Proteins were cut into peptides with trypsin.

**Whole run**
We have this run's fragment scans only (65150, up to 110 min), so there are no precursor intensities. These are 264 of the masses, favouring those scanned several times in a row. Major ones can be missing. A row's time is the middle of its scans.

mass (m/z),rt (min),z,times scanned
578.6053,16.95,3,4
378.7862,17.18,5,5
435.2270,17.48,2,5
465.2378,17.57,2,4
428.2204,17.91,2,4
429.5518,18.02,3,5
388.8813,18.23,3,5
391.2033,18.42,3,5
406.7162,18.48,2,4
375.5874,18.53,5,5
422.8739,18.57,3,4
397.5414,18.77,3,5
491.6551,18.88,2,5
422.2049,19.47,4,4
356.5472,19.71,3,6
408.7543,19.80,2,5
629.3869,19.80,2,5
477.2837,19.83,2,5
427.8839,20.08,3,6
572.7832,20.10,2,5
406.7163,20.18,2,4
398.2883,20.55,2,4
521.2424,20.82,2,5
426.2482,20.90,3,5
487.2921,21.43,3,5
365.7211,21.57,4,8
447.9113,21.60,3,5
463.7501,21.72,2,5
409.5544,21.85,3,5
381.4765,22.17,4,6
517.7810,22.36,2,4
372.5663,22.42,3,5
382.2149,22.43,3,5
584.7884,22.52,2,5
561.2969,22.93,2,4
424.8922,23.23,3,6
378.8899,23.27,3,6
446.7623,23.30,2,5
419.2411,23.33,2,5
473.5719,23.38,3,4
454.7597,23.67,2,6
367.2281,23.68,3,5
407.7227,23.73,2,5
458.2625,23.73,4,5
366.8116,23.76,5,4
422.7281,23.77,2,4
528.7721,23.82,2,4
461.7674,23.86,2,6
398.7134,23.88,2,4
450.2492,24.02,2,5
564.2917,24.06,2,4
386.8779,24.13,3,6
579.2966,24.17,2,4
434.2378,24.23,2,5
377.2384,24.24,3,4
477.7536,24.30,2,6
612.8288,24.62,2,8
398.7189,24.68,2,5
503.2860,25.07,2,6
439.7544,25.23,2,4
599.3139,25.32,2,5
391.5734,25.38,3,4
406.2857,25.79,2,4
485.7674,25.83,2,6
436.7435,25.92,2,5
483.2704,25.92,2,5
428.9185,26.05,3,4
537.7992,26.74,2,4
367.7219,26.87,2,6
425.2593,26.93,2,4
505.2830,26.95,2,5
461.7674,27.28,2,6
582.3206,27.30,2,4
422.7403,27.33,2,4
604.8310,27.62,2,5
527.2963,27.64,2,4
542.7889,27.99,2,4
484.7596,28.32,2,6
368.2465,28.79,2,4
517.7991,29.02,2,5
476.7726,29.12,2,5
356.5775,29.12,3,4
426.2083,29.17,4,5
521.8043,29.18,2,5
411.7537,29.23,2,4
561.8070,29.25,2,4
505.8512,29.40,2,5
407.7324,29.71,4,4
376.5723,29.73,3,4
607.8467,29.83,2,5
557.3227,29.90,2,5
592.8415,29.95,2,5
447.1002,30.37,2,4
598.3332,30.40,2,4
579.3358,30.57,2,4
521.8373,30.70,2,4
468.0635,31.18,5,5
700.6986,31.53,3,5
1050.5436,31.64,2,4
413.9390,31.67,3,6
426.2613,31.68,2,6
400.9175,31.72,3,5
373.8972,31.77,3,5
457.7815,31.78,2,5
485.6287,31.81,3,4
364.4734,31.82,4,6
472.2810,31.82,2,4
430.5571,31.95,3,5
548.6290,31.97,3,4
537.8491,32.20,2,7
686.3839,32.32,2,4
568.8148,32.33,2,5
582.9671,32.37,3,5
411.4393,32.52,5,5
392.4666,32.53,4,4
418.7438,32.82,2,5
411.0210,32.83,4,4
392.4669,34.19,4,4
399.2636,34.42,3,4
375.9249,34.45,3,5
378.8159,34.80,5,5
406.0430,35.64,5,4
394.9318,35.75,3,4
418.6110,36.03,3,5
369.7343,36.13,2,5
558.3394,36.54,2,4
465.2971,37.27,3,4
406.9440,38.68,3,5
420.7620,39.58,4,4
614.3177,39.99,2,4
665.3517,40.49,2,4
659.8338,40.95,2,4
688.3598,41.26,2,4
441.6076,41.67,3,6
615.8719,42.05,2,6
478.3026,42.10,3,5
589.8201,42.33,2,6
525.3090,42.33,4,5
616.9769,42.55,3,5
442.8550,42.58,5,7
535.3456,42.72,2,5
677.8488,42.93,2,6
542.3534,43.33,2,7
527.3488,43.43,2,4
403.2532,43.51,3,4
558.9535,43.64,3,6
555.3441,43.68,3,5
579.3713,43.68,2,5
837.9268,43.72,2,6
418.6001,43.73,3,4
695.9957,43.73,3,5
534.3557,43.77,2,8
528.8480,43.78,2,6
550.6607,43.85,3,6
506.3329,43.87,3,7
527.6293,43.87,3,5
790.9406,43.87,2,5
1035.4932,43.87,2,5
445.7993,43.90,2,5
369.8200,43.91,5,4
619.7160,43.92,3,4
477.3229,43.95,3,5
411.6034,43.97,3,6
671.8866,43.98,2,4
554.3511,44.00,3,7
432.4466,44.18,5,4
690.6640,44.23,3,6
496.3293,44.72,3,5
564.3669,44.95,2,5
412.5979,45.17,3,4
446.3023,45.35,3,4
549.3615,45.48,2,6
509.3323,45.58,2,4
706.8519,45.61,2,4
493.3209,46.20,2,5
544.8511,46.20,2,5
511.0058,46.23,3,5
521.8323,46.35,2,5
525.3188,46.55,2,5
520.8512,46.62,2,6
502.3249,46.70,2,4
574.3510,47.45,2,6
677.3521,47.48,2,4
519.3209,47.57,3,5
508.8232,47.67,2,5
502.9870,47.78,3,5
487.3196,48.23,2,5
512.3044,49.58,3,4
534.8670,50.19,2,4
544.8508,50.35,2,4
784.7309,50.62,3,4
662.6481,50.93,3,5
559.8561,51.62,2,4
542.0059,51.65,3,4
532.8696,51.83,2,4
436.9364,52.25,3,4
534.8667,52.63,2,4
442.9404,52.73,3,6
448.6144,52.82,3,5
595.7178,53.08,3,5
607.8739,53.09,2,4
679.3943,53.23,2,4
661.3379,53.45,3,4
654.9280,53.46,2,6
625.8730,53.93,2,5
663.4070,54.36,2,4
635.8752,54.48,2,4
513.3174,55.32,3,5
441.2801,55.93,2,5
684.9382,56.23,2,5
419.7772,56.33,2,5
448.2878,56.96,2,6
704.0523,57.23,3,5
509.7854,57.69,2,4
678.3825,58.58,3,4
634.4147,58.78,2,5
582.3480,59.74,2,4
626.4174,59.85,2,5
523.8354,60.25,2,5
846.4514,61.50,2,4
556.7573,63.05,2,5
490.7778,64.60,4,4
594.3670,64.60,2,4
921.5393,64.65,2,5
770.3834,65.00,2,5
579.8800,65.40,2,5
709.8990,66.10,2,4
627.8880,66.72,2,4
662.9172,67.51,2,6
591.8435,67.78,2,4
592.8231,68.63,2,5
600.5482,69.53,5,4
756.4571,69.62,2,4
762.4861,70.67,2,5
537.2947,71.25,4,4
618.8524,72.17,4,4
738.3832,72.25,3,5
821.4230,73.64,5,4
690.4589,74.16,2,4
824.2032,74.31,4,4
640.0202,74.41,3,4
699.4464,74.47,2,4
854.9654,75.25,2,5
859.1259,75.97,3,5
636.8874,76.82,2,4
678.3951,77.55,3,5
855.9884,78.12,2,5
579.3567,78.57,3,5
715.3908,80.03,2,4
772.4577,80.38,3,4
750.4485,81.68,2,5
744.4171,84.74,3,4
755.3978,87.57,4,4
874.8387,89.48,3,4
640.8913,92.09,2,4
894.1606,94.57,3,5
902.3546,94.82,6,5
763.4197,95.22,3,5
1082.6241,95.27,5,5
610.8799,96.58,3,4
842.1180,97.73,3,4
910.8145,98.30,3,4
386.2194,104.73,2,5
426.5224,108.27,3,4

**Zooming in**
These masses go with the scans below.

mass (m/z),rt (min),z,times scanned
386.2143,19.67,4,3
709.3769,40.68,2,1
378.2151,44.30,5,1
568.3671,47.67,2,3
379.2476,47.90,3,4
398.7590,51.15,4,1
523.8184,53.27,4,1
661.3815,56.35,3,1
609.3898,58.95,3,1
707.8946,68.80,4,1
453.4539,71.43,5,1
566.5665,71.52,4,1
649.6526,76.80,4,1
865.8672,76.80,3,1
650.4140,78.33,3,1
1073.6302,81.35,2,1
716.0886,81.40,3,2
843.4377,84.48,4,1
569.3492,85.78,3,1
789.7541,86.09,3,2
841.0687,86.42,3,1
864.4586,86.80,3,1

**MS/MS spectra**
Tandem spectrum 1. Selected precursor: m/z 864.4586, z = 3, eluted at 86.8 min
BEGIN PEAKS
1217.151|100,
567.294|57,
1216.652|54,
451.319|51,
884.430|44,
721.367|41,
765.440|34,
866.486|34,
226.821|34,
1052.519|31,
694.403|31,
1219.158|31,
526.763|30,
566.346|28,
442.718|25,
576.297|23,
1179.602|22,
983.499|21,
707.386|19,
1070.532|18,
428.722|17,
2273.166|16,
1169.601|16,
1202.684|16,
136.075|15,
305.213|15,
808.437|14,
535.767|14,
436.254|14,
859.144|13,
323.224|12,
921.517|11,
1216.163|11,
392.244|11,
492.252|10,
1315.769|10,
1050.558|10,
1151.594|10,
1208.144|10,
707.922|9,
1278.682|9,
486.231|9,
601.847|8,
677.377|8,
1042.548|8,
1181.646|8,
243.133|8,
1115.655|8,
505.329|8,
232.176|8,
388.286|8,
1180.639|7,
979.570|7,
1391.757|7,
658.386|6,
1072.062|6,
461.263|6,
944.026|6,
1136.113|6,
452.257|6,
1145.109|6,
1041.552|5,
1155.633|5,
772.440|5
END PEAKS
Potential peptides:
1) (+304.21)-MMPGYVSVLESNLTAQDK(+304.21) (99%)
Peak assignments: 451.32 (y1) | 566.35 (y2) | 694.40 (y3) | 765.44 (y4) | 866.49 (y5) | 979.57 (y6) | 1180.64 (y8) | 436.25 (b1) | 567.29 (b2) | 721.37 (b4) | 884.43 (b5) | 983.50 (b6) | 1070.53 (b7) | 1169.60 (b8) | 677.38 (y3-NH3) | 1052.52 (b7-H2O) | 1151.59 (b8-H2O) | 243.13 (int(LE)) | 136.08 (immonium Y) | 305.21 (cleaved tag) | 1181.65 (y8 M+1)

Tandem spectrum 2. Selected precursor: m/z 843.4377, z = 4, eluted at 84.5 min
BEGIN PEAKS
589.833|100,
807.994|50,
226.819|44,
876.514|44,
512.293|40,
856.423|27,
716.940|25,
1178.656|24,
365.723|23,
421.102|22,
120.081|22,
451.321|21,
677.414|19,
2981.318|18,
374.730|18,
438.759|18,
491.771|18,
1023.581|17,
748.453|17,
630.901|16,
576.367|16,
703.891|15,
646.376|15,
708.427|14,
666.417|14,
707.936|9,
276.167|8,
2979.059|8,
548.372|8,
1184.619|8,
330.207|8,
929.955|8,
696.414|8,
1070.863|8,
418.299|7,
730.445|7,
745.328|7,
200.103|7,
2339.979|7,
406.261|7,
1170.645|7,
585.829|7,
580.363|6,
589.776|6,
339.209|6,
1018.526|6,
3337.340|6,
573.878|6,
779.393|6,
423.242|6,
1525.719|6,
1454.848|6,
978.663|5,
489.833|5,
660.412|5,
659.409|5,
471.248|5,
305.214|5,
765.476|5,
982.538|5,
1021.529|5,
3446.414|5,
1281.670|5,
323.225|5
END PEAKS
Potential peptides:
1) (+304.21)-TVATAQFFITGAFPGC(+47.98)DIPVHHQEK(+304.21) (90%)
Peak assignments: 451.32 (y1) | 580.36 (y2) | 708.43 (y3) | 423.24 (y4++) | 982.54 (y5) | 491.77 (y5++) | 1178.66 (y7) | 589.83 (y7++) | 646.38 (y8++) | 703.89 (y9++) | 779.39 (y10++) | 856.42 (y12++) | 929.96 (y13++) | 406.26 (b1) | 576.37 (b3) | 677.41 (b4) | 748.45 (b5) | 876.51 (b6) | 1023.58 (b7) | 1170.65 (b8) | 659.41 (b4-H2O) | 730.45 (b5-H2O) | 548.37 (a3) | 200.10 (int(AQ)) | 421.10 (int(PGC(+47.98)D)) | 471.25 (int(PVHH)) | 120.08 (immonium F) | 305.21 (cleaved tag)

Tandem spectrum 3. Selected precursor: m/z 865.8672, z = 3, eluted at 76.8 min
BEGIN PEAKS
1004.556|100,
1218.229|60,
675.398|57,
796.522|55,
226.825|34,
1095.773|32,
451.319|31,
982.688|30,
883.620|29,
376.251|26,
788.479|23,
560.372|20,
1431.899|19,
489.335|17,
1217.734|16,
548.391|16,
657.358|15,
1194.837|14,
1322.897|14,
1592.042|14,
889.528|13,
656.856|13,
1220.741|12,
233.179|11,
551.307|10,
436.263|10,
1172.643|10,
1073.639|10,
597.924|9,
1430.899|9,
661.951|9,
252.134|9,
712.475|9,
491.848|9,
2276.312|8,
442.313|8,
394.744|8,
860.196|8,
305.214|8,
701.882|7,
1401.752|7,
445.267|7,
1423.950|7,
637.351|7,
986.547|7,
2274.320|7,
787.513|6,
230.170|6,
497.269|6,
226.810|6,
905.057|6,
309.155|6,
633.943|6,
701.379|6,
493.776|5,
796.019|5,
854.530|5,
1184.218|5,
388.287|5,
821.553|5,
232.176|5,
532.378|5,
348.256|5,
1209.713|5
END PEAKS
Potential peptides:
1) (+304.21)-ALADITDPATGAVIVK(+304.21)K(+304.21) (99%)
Peak assignments: 451.32 (y1) | 883.62 (y2) | 442.31 (y2++) | 982.69 (y3) | 491.85 (y3++) | 1095.77 (y4) | 548.39 (y4++) | 1194.84 (y5) | 597.92 (y5++) | 1322.90 (y7) | 661.95 (y7++) | 1423.95 (y8) | 712.48 (y8++) | 1592.04 (y10) | 796.52 (y10++) | 376.25 (b1) | 489.34 (b2) | 560.37 (b3) | 675.40 (b4) | 788.48 (b5) | 889.53 (b6) | 1004.56 (b7) | 1172.64 (b9) | 1401.75 (b12) | 787.51 (y10-H2O++) | 986.55 (b7-H2O) | 348.26 (a1) | 532.38 (a3) | 860.20 (p-NH3+++) | 497.27 (int(PATGAV)) | 305.21 (cleaved tag)

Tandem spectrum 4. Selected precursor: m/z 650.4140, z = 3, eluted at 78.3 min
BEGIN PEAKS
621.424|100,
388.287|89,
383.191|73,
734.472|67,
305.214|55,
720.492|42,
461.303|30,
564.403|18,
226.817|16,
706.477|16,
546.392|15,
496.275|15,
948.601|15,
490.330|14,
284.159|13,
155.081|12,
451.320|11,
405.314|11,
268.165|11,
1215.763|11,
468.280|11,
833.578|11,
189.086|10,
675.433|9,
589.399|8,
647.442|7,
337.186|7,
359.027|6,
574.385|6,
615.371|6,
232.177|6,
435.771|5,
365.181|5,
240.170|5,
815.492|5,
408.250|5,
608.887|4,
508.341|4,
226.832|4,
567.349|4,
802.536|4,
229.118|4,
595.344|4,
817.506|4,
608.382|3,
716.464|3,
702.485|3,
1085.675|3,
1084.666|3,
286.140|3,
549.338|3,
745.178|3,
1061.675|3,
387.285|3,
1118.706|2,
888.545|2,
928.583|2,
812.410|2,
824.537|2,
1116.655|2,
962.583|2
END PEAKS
Potential peptides:
1) STLK(+304.21)PGLDLVGK(+304.21)I (99%)
Peak assignments: 564.40 (y2) | 621.42 (y3) | 720.49 (y4) | 833.58 (y5) | 948.60 (y6) | 1061.68 (y7) | 1118.71 (y8) | 1215.76 (y9) | 608.38 (y9++) | 824.54 (y10++) | 189.09 (b2) | 734.47 (b4) | 888.55 (b6) | 1116.66 (b8) | 615.37 (b9++) | 546.39 (y2-H2O) | 702.49 (y4-H2O) | 284.16 (b3-H2O) | 716.46 (b4-H2O) | 435.77 (b6-H2O++) | 706.48 (a4) | 268.17 (int(PGL)) | 286.14 (int(GLD)) | 383.19 (int(PGLD)) | 496.28 (int(PGLDL)) | 589.40 (int(VGK(+304.21))) | 595.34 (int(PGLDLV)) | 647.44 (int(TLK(+304.21))) | 305.21 (cleaved tag) | 608.89 (y9++ M+1)

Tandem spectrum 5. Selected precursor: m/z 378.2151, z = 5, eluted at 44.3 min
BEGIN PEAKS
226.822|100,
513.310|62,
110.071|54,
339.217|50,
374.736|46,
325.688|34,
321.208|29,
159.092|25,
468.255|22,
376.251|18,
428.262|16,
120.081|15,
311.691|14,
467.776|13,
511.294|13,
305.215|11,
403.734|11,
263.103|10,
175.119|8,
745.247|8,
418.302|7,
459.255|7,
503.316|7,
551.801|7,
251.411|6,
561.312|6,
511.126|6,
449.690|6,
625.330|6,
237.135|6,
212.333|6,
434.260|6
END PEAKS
Potential peptides: no reliable match

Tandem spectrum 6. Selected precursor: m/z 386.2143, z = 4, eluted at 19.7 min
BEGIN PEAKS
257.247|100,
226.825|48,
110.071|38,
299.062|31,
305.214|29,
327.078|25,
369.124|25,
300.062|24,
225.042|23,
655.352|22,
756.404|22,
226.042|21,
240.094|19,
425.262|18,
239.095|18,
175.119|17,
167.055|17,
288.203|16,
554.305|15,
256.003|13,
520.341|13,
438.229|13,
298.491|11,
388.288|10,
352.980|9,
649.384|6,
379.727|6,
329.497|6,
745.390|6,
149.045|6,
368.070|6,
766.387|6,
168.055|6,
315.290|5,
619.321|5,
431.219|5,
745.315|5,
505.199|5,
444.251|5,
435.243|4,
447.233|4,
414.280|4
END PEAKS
Potential peptides:
1) SK(+304.21)EHTTEHLR (99%)
Peak assignments: 175.12 (y1) | 288.20 (y2) | 425.26 (y3) | 554.31 (y4) | 655.35 (y5) | 756.40 (y6) | 447.23 (y7++) | 298.49 (y7+++) | 520.34 (b2) | 649.38 (b3) | 444.25 (b5++) | 438.23 (y7-H2O++) | 435.24 (b5-H2O++) | 110.07 (immonium H) | 305.21 (cleaved tag)

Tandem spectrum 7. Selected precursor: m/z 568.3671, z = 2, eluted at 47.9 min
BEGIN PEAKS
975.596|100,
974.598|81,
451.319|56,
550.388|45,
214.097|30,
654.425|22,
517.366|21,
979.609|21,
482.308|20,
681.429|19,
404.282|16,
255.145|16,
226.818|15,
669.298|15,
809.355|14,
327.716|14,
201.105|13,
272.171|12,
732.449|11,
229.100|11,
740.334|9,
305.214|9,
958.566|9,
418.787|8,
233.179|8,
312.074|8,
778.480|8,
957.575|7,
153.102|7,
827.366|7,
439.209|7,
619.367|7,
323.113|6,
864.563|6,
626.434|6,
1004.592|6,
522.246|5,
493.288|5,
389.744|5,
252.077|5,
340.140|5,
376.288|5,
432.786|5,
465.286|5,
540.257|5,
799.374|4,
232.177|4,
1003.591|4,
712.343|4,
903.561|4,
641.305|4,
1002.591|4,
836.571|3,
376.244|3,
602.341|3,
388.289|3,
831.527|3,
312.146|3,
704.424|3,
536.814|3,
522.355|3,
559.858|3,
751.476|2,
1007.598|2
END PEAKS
Potential peptides:
1) (+304.21)-VLHPLPR (95%)
Peak assignments: 272.17 (y2) | 482.31 (y4) | 619.37 (y5) | 732.45 (y6) | 404.28 (b1) | 517.37 (b2) | 654.43 (b3) | 751.48 (b4) | 376.24 (b4++) | 864.56 (b5) | 432.79 (b5++) | 255.15 (y2-NH3) | 465.29 (y4-NH3) | 602.34 (y5-NH3) | 376.29 (a1) | 626.43 (a3) | 836.57 (a5) | 559.86 (p-NH3++) | 305.21 (cleaved tag)

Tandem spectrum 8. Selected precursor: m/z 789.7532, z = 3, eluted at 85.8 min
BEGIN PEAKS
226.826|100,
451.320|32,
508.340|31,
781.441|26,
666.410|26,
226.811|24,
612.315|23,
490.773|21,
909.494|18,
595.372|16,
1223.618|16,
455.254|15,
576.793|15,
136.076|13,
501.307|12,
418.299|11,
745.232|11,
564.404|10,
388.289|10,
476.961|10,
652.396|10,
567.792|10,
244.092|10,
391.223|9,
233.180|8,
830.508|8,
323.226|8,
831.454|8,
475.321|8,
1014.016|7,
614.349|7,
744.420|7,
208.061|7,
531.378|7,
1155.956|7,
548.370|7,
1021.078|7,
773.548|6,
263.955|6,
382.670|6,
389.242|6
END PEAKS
Potential peptides:
1) (+304.21)-FSLEQAGDAYALMASGK(+304.21) (99%)
Peak assignments: 451.32 (y1) | 508.34 (y2) | 595.37 (y3) | 666.41 (y4) | 652.40 (b3) | 781.44 (b4) | 909.49 (b5) | 1223.62 (b9) | 244.09 (int(AGD)) | 136.08 (immonium Y)

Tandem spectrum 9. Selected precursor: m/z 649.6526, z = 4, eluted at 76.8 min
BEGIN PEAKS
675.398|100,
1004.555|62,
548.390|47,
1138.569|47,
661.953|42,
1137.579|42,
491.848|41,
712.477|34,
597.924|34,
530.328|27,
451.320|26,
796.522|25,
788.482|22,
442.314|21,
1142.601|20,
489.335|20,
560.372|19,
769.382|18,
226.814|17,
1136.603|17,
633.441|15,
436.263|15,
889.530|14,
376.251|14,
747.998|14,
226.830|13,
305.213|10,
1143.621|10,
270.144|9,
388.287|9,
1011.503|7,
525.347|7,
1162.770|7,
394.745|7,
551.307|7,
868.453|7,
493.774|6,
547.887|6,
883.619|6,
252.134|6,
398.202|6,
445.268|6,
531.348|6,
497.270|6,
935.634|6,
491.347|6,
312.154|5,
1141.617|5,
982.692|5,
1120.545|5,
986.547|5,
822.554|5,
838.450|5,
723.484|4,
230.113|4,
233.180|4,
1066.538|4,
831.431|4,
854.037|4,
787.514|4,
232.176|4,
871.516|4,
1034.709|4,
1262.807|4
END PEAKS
Same neutral mass as scan 3, in a different charge state and at about the same time. Recurring here: that scan's y2++, y3, y3++, y4++, y5++, y7++, y8++ and y10++.
Potential peptides:
1) (+304.21)-ALADITDPATGAVIVK(+304.21)K(+304.21) (99%)
Peak assignments: 451.32 (y1) | 883.62 (y2) | 442.31 (y2++) | 982.69 (y3) | 491.85 (y3++) | 548.39 (y4++) | 597.92 (y5++) | 633.44 (y6++) | 661.95 (y7++) | 712.48 (y8++) | 748.00 (y9++) | 796.52 (y10++) | 531.35 (y10+++) | 854.04 (y11++) | 376.25 (b1) | 489.34 (b2) | 560.37 (b3) | 675.40 (b4) | 788.48 (b5) | 889.53 (b6) | 1004.56 (b7) | 787.51 (y10-H2O++) | 871.52 (b6-H2O) | 986.55 (b7-H2O) | 230.11 (int(ATG)) | 252.13 (int(PAT-H2O)) | 270.14 (int(PAT)) | 398.20 (int(PATGA)) | 497.27 (int(PATGAV)) | 305.21 (cleaved tag)

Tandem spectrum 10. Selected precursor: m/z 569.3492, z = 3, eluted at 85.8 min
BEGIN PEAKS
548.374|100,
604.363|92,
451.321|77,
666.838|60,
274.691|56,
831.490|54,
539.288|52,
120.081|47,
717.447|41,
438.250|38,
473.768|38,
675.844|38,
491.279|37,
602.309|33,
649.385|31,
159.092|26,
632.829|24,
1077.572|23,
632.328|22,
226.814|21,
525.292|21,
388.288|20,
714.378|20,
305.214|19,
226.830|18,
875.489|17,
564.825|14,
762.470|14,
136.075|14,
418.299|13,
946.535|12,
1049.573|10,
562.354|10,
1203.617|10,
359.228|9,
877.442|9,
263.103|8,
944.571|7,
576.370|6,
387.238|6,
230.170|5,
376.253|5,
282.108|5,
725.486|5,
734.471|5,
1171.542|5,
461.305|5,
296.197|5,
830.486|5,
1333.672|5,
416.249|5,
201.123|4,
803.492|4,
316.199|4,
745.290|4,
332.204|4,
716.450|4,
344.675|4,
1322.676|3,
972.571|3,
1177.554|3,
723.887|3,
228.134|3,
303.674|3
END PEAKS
Potential peptides:
1) (+304.21)-ADLINLIS(-18.01)EK(+304.21) (45%)
2) (+304.21)-ADLINLISE(-18.01)K(+304.21) (45%)
Peak assignments, assuming the first: 451.32 (y1) | 649.39 (y3) | 762.47 (y4) | 376.25 (b1) | 491.28 (b2) | 604.36 (b3) | 717.45 (b4) | 831.49 (b5) | 944.57 (b6) | 562.35 (y2-H2O) | 972.57 (y6-NH3) | 576.37 (a3) | 803.49 (a5) | 296.20 (int(LIS(-18.01))) | 305.21 (cleaved tag)

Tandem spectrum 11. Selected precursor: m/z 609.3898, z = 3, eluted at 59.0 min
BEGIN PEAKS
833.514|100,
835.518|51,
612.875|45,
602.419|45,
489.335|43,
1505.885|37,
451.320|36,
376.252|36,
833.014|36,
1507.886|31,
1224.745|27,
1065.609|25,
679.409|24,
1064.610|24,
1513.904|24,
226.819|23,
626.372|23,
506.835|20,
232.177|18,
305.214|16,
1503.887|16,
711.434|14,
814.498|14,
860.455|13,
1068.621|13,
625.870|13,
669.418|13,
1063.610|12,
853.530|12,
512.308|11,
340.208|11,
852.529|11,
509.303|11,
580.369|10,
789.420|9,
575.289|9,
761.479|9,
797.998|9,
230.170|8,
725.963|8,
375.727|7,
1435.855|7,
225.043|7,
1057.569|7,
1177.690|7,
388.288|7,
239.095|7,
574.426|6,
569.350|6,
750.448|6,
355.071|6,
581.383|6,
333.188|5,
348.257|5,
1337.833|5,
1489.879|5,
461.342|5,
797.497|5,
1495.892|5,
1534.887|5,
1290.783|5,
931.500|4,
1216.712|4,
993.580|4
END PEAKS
Potential peptides:
1) (+304.21)-ALLPDK(+304.21)EK(+304.21) (99%)
Peak assignments: 451.32 (y1) | 506.84 (y3++) | 1224.75 (y5) | 612.88 (y5++) | 1337.83 (y6) | 669.42 (y6++) | 725.96 (y7++) | 376.25 (b1) | 489.34 (b2) | 602.42 (b3) | 814.50 (b5) | 348.26 (a1) | 461.34 (a2) | 574.43 (a3) | 305.21 (cleaved tag)

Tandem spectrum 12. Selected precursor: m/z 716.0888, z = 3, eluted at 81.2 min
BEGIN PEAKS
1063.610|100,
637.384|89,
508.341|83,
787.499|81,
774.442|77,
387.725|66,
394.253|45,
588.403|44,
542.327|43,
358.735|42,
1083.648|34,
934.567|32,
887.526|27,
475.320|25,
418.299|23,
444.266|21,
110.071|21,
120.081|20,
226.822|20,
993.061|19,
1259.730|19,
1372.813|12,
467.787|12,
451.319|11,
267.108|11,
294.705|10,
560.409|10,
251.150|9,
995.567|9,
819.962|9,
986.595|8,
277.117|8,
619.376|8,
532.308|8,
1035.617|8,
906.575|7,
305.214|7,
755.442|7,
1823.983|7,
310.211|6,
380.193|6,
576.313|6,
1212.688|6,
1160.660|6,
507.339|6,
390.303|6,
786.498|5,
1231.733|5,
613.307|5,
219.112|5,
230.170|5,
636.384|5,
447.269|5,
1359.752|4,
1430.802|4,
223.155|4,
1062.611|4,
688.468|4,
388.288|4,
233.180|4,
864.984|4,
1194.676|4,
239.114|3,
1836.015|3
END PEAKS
Potential peptides:
1) (+304.21)-LGIQAFEPVLHEGK(+304.21) (99%)
Peak assignments: 451.32 (y1) | 508.34 (y2) | 637.38 (y3) | 774.44 (y4) | 387.73 (y4++) | 887.53 (y5) | 444.27 (y5++) | 986.60 (y6) | 1083.65 (y7) | 542.33 (y7++) | 1212.69 (y8) | 1359.75 (y9) | 1430.80 (y10) | 864.98 (y13++) | 418.30 (b1) | 475.32 (b2) | 588.40 (b3) | 787.50 (b5) | 934.57 (b6) | 1063.61 (b7) | 1160.66 (b8) | 1259.73 (b9) | 1372.81 (b10) | 755.44 (b11++) | 819.96 (b12++) | 619.38 (y3-H2O) | 1194.68 (y8-H2O) | 390.30 (a1) | 560.41 (a3) | 906.58 (a6) | 1035.62 (a7) | 1231.73 (a9) | 219.11 (int(AF)) | 223.16 (int(LH-CO)) | 239.11 (int(HE-CO)) | 251.15 (int(LH)) | 267.11 (int(HE)) | 277.12 (int(FE)) | 310.21 (int(PVL)) | 380.19 (int(LHE)) | 447.27 (int(PVLH)) | 576.31 (int(PVLHE)) | 110.07 (immonium H) | 120.08 (immonium F) | 305.21 (cleaved tag)

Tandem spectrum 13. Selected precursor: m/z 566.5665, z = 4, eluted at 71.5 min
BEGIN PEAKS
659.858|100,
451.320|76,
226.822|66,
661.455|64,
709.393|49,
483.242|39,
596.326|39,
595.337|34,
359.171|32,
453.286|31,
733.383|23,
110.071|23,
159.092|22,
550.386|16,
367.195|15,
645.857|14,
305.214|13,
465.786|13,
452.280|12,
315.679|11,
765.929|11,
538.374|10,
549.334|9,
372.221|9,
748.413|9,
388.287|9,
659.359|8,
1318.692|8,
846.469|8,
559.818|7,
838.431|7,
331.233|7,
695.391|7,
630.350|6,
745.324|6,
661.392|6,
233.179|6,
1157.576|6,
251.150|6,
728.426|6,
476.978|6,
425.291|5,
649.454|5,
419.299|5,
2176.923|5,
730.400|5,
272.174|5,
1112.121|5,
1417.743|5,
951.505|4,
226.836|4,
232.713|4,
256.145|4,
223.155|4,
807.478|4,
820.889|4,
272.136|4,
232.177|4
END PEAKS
Potential peptides:
1) (+304.21)-RILQDMGAEVIHLGHNR (99%)
Peak assignments: 483.24 (y4) | 596.33 (y5) | 733.38 (y6) | 367.20 (y6++) | 846.47 (y7) | 465.79 (b5++) | 559.82 (b7++) | 595.34 (b8++) | 659.86 (b9++) | 709.39 (b10++) | 765.93 (b11++) | 272.14 (y2-NH3) | 223.16 (int(IH-CO)) | 251.15 (int(IH)) | 110.07 (immonium H) | 305.21 (cleaved tag)

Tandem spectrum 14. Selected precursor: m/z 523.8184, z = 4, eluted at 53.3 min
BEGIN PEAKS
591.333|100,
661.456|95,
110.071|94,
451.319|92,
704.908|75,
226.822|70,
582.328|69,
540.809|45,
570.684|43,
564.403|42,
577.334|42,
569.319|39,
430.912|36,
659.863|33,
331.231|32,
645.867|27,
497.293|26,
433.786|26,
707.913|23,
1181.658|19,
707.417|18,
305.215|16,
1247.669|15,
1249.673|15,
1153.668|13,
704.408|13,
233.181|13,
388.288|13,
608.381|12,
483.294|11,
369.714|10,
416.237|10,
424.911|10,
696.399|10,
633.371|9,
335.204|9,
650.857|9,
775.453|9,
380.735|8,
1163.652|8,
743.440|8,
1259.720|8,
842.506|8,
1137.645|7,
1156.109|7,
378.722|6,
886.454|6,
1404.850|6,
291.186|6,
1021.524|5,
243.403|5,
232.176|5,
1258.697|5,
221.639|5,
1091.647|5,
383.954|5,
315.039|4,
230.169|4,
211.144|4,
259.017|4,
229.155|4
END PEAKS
Potential peptides:
1) (+304.21)-RVYAAQSTHLPLK(+304.21) (99%)
Peak assignments: 451.32 (y1) | 564.40 (y2) | 661.46 (y3) | 331.23 (y3++) | 497.29 (b6++) | 540.81 (b7++) | 1181.66 (b8) | 591.33 (b8++) | 659.86 (b9++) | 1163.65 (b8-H2O) | 582.33 (b8-H2O++) | 650.86 (b9-H2O++) | 1153.67 (a8) | 211.14 (int(LP)) | 110.07 (immonium H) | 305.22 (cleaved tag)

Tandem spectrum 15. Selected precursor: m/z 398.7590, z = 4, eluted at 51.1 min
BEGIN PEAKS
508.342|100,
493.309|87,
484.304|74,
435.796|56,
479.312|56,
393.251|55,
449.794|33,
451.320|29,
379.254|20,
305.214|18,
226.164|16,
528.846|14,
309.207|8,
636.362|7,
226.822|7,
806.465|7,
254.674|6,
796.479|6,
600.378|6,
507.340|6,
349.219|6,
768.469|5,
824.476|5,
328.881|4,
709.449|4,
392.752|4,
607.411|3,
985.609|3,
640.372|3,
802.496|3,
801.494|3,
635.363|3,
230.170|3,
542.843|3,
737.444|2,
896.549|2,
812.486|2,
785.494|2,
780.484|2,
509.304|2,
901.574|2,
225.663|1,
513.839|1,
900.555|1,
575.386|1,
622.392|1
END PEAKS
Potential peptides:
1) (+304.21)-GVRPAISVGK(+304.21) (99%)
Peak assignments: 451.32 (y1) | 226.16 (y1++) | 508.34 (y2) | 254.67 (y2++) | 607.41 (y3) | 309.21 (b3++) | 785.49 (b5) | 393.25 (b5++) | 449.79 (b6++) | 985.61 (b7) | 493.31 (b7++) | 542.84 (b8++) | 600.38 (b3-NH3) | 349.22 (b4-NH3++) | 768.47 (b5-NH3) | 484.30 (b7-H2O++) | 305.21 (cleaved tag)

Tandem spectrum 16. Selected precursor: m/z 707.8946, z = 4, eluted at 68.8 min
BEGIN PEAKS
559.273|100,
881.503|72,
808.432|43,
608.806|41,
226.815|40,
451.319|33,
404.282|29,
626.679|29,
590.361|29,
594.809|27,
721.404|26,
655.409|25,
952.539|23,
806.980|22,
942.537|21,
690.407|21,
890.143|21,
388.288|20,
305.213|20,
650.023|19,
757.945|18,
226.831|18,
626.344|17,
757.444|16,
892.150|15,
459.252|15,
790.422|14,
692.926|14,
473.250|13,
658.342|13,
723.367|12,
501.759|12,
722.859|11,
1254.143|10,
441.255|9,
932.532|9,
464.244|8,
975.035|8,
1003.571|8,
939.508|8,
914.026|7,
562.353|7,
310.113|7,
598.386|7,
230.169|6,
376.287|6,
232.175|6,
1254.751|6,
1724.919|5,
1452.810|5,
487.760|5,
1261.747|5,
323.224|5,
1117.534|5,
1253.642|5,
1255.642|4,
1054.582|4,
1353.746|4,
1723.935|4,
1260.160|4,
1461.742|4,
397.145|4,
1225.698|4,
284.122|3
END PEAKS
Potential peptides:
1) (+304.21)-VWMSHGDVVEK(+304.21)APEGFK(+304.21) (99%)
Peak assignments: 451.32 (y1) | 598.39 (y2) | 655.41 (y3) | 881.50 (y5) | 441.26 (y5++) | 952.54 (y6) | 692.93 (y7++) | 757.44 (y8++) | 806.98 (y9++) | 914.03 (y11++) | 942.54 (y12++) | 1054.58 (y14++) | 404.28 (b1) | 590.36 (b2) | 721.40 (b3) | 808.43 (b4) | 473.25 (b5++) | 501.76 (b6++) | 1117.53 (b7) | 559.27 (b7++) | 608.81 (b8++) | 658.34 (b9++) | 722.86 (b10++) | 626.34 (b11+++) | 650.02 (b12+++) | 790.42 (b4-H2O) | 464.24 (b5-H2O++) | 376.29 (a1) | 284.12 (int(PEG)) | 310.11 (int(HGD)) | 397.15 (int(SHGD)) | 562.35 (int(EK(+304.21))) | 305.21 (cleaved tag) | 626.68 (b11+++ M+1) | 723.37 (b10++ M+1) | 757.95 (y8++ M+1)

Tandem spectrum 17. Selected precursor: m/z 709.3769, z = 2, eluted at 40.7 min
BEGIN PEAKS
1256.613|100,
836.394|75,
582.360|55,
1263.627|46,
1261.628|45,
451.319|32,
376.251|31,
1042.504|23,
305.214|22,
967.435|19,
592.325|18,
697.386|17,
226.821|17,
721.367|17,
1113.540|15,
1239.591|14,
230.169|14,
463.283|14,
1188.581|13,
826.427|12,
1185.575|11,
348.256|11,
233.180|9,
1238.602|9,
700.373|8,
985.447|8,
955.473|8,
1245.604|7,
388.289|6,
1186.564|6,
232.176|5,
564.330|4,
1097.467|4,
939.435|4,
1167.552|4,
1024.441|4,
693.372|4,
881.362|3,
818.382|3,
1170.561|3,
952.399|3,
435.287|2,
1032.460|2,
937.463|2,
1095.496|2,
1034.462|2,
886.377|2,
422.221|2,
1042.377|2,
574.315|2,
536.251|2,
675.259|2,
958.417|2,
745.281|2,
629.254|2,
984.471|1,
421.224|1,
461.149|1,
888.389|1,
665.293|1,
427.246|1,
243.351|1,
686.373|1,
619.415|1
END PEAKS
Potential peptides:
1) (+304.21)-ASEEDMK(+304.21) (99%)
Peak assignments: 451.32 (y1) | 582.36 (y2) | 697.39 (y3) | 826.43 (y4) | 955.47 (y5) | 1042.50 (y6) | 376.25 (b1) | 463.28 (b2) | 592.33 (b3) | 721.37 (b4) | 836.39 (b5) | 967.44 (b6) | 937.46 (y5-H2O) | 574.32 (b3-H2O) | 818.38 (b5-H2O) | 348.26 (a1) | 435.29 (a2) | 564.33 (a3) | 693.37 (a4) | 939.44 (a6) | 700.37 (p-H2O++) | 461.15 (int(SEED)) | 305.21 (cleaved tag)

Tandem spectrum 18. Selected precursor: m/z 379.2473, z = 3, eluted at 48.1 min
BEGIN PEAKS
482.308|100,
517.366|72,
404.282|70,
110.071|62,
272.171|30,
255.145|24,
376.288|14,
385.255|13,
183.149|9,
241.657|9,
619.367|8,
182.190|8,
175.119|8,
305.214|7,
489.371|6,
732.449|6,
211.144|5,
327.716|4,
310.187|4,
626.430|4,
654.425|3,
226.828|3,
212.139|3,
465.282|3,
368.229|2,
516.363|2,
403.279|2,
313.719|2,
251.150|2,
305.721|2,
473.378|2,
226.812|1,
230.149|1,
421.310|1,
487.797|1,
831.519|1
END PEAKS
Same neutral mass as scan 7, at another charge and at about the same time. Recurring here: scan 7's b1, b2, b3, y2, y4, y5 and y6.
Potential peptides:
1) (+304.21)-VLHPLPR (99%)
Peak assignments: 175.12 (y1) | 272.17 (y2) | 385.26 (y3) | 482.31 (y4) | 241.66 (y4++) | 619.37 (y5) | 310.19 (y5++) | 732.45 (y6) | 404.28 (b1) | 517.37 (b2) | 654.43 (b3) | 327.72 (b3++) | 255.15 (y2-NH3) | 368.23 (y3-NH3) | 465.28 (y4-NH3) | 376.29 (a1) | 489.37 (a2) | 626.43 (a3) | 183.15 (int(PL-CO)) | 211.14 (int(PL)) | 251.15 (int(LH)) | 110.07 (immonium H) | 305.21 (cleaved tag)

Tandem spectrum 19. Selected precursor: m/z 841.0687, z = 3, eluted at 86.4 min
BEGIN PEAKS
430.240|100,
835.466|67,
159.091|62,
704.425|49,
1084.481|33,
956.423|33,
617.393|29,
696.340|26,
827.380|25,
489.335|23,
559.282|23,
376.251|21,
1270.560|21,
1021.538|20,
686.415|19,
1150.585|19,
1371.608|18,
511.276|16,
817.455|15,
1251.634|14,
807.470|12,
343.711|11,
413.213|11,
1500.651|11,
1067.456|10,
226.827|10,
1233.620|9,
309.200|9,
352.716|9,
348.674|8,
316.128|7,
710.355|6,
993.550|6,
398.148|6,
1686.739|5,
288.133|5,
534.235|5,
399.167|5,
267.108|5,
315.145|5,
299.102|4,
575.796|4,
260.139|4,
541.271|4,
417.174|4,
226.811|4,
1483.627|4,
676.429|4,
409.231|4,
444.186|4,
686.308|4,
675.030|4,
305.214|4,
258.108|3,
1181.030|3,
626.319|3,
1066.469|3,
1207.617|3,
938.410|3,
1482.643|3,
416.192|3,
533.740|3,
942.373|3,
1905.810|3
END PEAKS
Potential peptides:
1) (+304.21)-ALQSMWETWQEMHEPGTR (99%)
Peak assignments: 430.24 (y4) | 559.28 (y5) | 696.34 (y6) | 348.67 (y6++) | 827.38 (y7) | 956.42 (y8) | 1084.48 (y9) | 1270.56 (y10) | 1371.61 (y11) | 686.31 (y11++) | 1500.65 (y12) | 1686.74 (y13) | 376.25 (b1) | 489.34 (b2) | 617.39 (b3) | 704.43 (b4) | 835.47 (b5) | 1021.54 (b6) | 1150.59 (b7) | 1251.63 (b8) | 413.21 (y4-NH3) | 541.27 (y5-H2O) | 938.41 (y8-H2O) | 1066.47 (y9-H2O) | 1067.46 (y9-NH3) | 533.74 (y9-H2O++) | 534.24 (y9-NH3++) | 1482.64 (y12-H2O) | 1483.63 (y12-NH3) | 686.42 (b4-H2O) | 817.46 (b5-H2O) | 1233.62 (b8-H2O) | 676.43 (a4) | 807.47 (a5) | 993.55 (a6) | 258.11 (int(QE)) | 260.14 (int(TW-CO)) | 267.11 (int(HE)) | 288.13 (int(TW)) | 315.15 (int(WQ)) | 316.13 (int(WE)) | 398.15 (int(EMH)) | 399.17 (int(WET-H2O)) | 416.19 (int(TWQ)) | 417.17 (int(WET)) | 444.19 (int(WQE)) | 159.09 (immonium W) | 305.21 (cleaved tag)

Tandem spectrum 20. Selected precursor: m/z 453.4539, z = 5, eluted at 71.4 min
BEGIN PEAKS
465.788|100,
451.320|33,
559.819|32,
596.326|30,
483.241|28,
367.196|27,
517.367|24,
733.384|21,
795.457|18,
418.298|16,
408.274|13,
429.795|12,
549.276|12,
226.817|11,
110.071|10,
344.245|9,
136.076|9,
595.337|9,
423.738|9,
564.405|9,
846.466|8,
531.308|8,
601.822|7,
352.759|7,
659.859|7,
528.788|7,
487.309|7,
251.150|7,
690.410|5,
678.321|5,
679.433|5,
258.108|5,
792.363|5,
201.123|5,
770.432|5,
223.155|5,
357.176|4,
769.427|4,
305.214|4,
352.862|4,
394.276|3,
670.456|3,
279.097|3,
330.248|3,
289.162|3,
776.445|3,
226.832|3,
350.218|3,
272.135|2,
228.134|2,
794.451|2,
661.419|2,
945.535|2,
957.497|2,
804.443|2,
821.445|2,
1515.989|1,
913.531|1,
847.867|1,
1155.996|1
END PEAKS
Same neutral mass as scan 13, at another charge and at about the same time. The peaks in common include that scan's b7++, b8++, b9++, y4, y5, y6, y6++ and y7.
Potential peptides:
1) (+304.21)-RILQDMGAEVIHLGHNR (99%)
Peak assignments: 289.16 (y2) | 483.24 (y4) | 596.33 (y5) | 733.38 (y6) | 367.20 (y6++) | 846.47 (y7) | 423.74 (y7++) | 945.54 (y8) | 601.82 (y11++) | 344.25 (b3++) | 408.27 (b4++) | 465.79 (b5++) | 531.31 (b6++) | 559.82 (b7++) | 595.34 (b8++) | 659.86 (b9++) | 272.14 (y2-NH3) | 528.79 (y9-H2O++) | 670.46 (b3-NH3) | 223.16 (int(IH-CO)) | 251.15 (int(IH)) | 258.11 (int(GAE)) | 350.22 (int(VIH)) | 357.18 (int(LQD)) | 110.07 (immonium H) | 305.21 (cleaved tag)

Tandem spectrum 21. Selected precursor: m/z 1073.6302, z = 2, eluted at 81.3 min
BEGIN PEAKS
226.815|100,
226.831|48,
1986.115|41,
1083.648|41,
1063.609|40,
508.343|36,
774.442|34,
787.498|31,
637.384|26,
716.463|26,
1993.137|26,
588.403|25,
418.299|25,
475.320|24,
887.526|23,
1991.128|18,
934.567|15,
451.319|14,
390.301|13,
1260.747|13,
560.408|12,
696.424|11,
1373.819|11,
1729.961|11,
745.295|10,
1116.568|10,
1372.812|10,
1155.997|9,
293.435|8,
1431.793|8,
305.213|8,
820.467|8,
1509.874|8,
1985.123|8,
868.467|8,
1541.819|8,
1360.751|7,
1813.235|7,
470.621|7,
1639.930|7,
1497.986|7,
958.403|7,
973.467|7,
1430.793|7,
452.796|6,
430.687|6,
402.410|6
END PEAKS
Same neutral mass as scan 12, at another charge and at about the same time. Shared peaks include that scan's b10, y1, y2, y3, y4, y5, y7 and y10.
Potential peptides:
1) (+304.21)-LGIQAFEPVLHEGK(+304.21) (99%)
Peak assignments: 451.32 (y1) | 508.34 (y2) | 637.38 (y3) | 774.44 (y4) | 887.53 (y5) | 1083.65 (y7) | 1430.79 (y10) | 418.30 (b1) | 475.32 (b2) | 588.40 (b3) | 716.46 (b4) | 787.50 (b5) | 934.57 (b6) | 1063.61 (b7) | 1372.81 (b10) | 1509.87 (b11) | 1541.82 (y11-NH3) | 390.30 (a1) | 560.41 (a3) | 305.21 (cleaved tag) | 1373.82 (b10 M+1) | 1431.79 (y10 M+1)

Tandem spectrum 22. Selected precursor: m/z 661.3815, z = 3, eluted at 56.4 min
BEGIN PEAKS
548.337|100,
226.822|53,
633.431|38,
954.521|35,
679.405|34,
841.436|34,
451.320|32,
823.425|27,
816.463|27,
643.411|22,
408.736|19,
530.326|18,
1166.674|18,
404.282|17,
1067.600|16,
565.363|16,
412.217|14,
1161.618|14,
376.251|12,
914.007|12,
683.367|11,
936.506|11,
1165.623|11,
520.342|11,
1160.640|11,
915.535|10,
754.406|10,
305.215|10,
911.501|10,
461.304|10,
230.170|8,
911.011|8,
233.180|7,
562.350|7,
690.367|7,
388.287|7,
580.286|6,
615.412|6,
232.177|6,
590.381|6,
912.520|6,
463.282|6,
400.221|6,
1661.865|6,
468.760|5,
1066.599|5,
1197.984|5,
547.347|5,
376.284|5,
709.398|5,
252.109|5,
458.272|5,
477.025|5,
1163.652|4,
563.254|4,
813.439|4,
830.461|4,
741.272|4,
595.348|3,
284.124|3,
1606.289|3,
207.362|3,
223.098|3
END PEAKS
Potential peptides:
1) (+304.21)-ASYGASLIVHNNK(+304.21) (99%)
Peak assignments: 451.32 (y1) | 565.36 (y2) | 679.41 (y3) | 816.46 (y4) | 408.74 (y4++) | 915.54 (y5) | 458.27 (y5++) | 376.25 (b1) | 463.28 (b2) | 683.37 (b4) | 754.41 (b5) | 841.44 (b6) | 954.52 (b7) | 1067.60 (b8) | 1166.67 (b9) | 709.40 (b11++) | 548.34 (y2-NH3) | 400.22 (y4-NH3++) | 823.43 (b6-H2O) | 936.51 (b7-H2O) | 813.44 (a6) | 252.11 (int(HN)) | 305.22 (cleaved tag)

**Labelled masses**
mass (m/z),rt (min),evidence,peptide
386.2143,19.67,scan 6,SK(+304.21)EHTTEHLR
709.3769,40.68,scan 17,(+304.21)-ASEEDMK(+304.21)
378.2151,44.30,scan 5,not assigned
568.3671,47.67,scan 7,(+304.21)-VLHPLPR
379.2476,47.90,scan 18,(+304.21)-VLHPLPR
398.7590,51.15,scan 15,(+304.21)-GVRPAISVGK(+304.21)
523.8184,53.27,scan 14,(+304.21)-RVYAAQSTHLPLK(+304.21)
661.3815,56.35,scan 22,(+304.21)-ASYGASLIVHNNK(+304.21)
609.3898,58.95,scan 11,(+304.21)-ALLPDK(+304.21)EK(+304.21)
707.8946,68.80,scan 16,(+304.21)-VWMSHGDVVEK(+304.21)APEGFK(+304.21)
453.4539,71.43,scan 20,(+304.21)-RILQDMGAEVIHLGHNR
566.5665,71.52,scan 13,(+304.21)-RILQDMGAEVIHLGHNR
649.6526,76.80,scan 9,(+304.21)-ALADITDPATGAVIVK(+304.21)K(+304.21)
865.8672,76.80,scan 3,(+304.21)-ALADITDPATGAVIVK(+304.21)K(+304.21)
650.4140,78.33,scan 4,STLK(+304.21)PGLDLVGK(+304.21)I
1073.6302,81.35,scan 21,(+304.21)-LGIQAFEPVLHEGK(+304.21)
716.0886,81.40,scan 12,(+304.21)-LGIQAFEPVLHEGK(+304.21)
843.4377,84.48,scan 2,(+304.21)-TVATAQFFITGAFPGC(+47.98)DIPVHHQEK(+304.21)
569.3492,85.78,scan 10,(+304.21)-ADLINLIS(-18.01)EK(+304.21) (site uncertain)
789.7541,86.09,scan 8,(+304.21)-FSLEQAGDAYALMASGK(+304.21)
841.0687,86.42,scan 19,(+304.21)-ALQSMWETWQEMHEPGTR
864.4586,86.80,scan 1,(+304.21)-MMPGYVSVLESNLTAQDK(+304.21)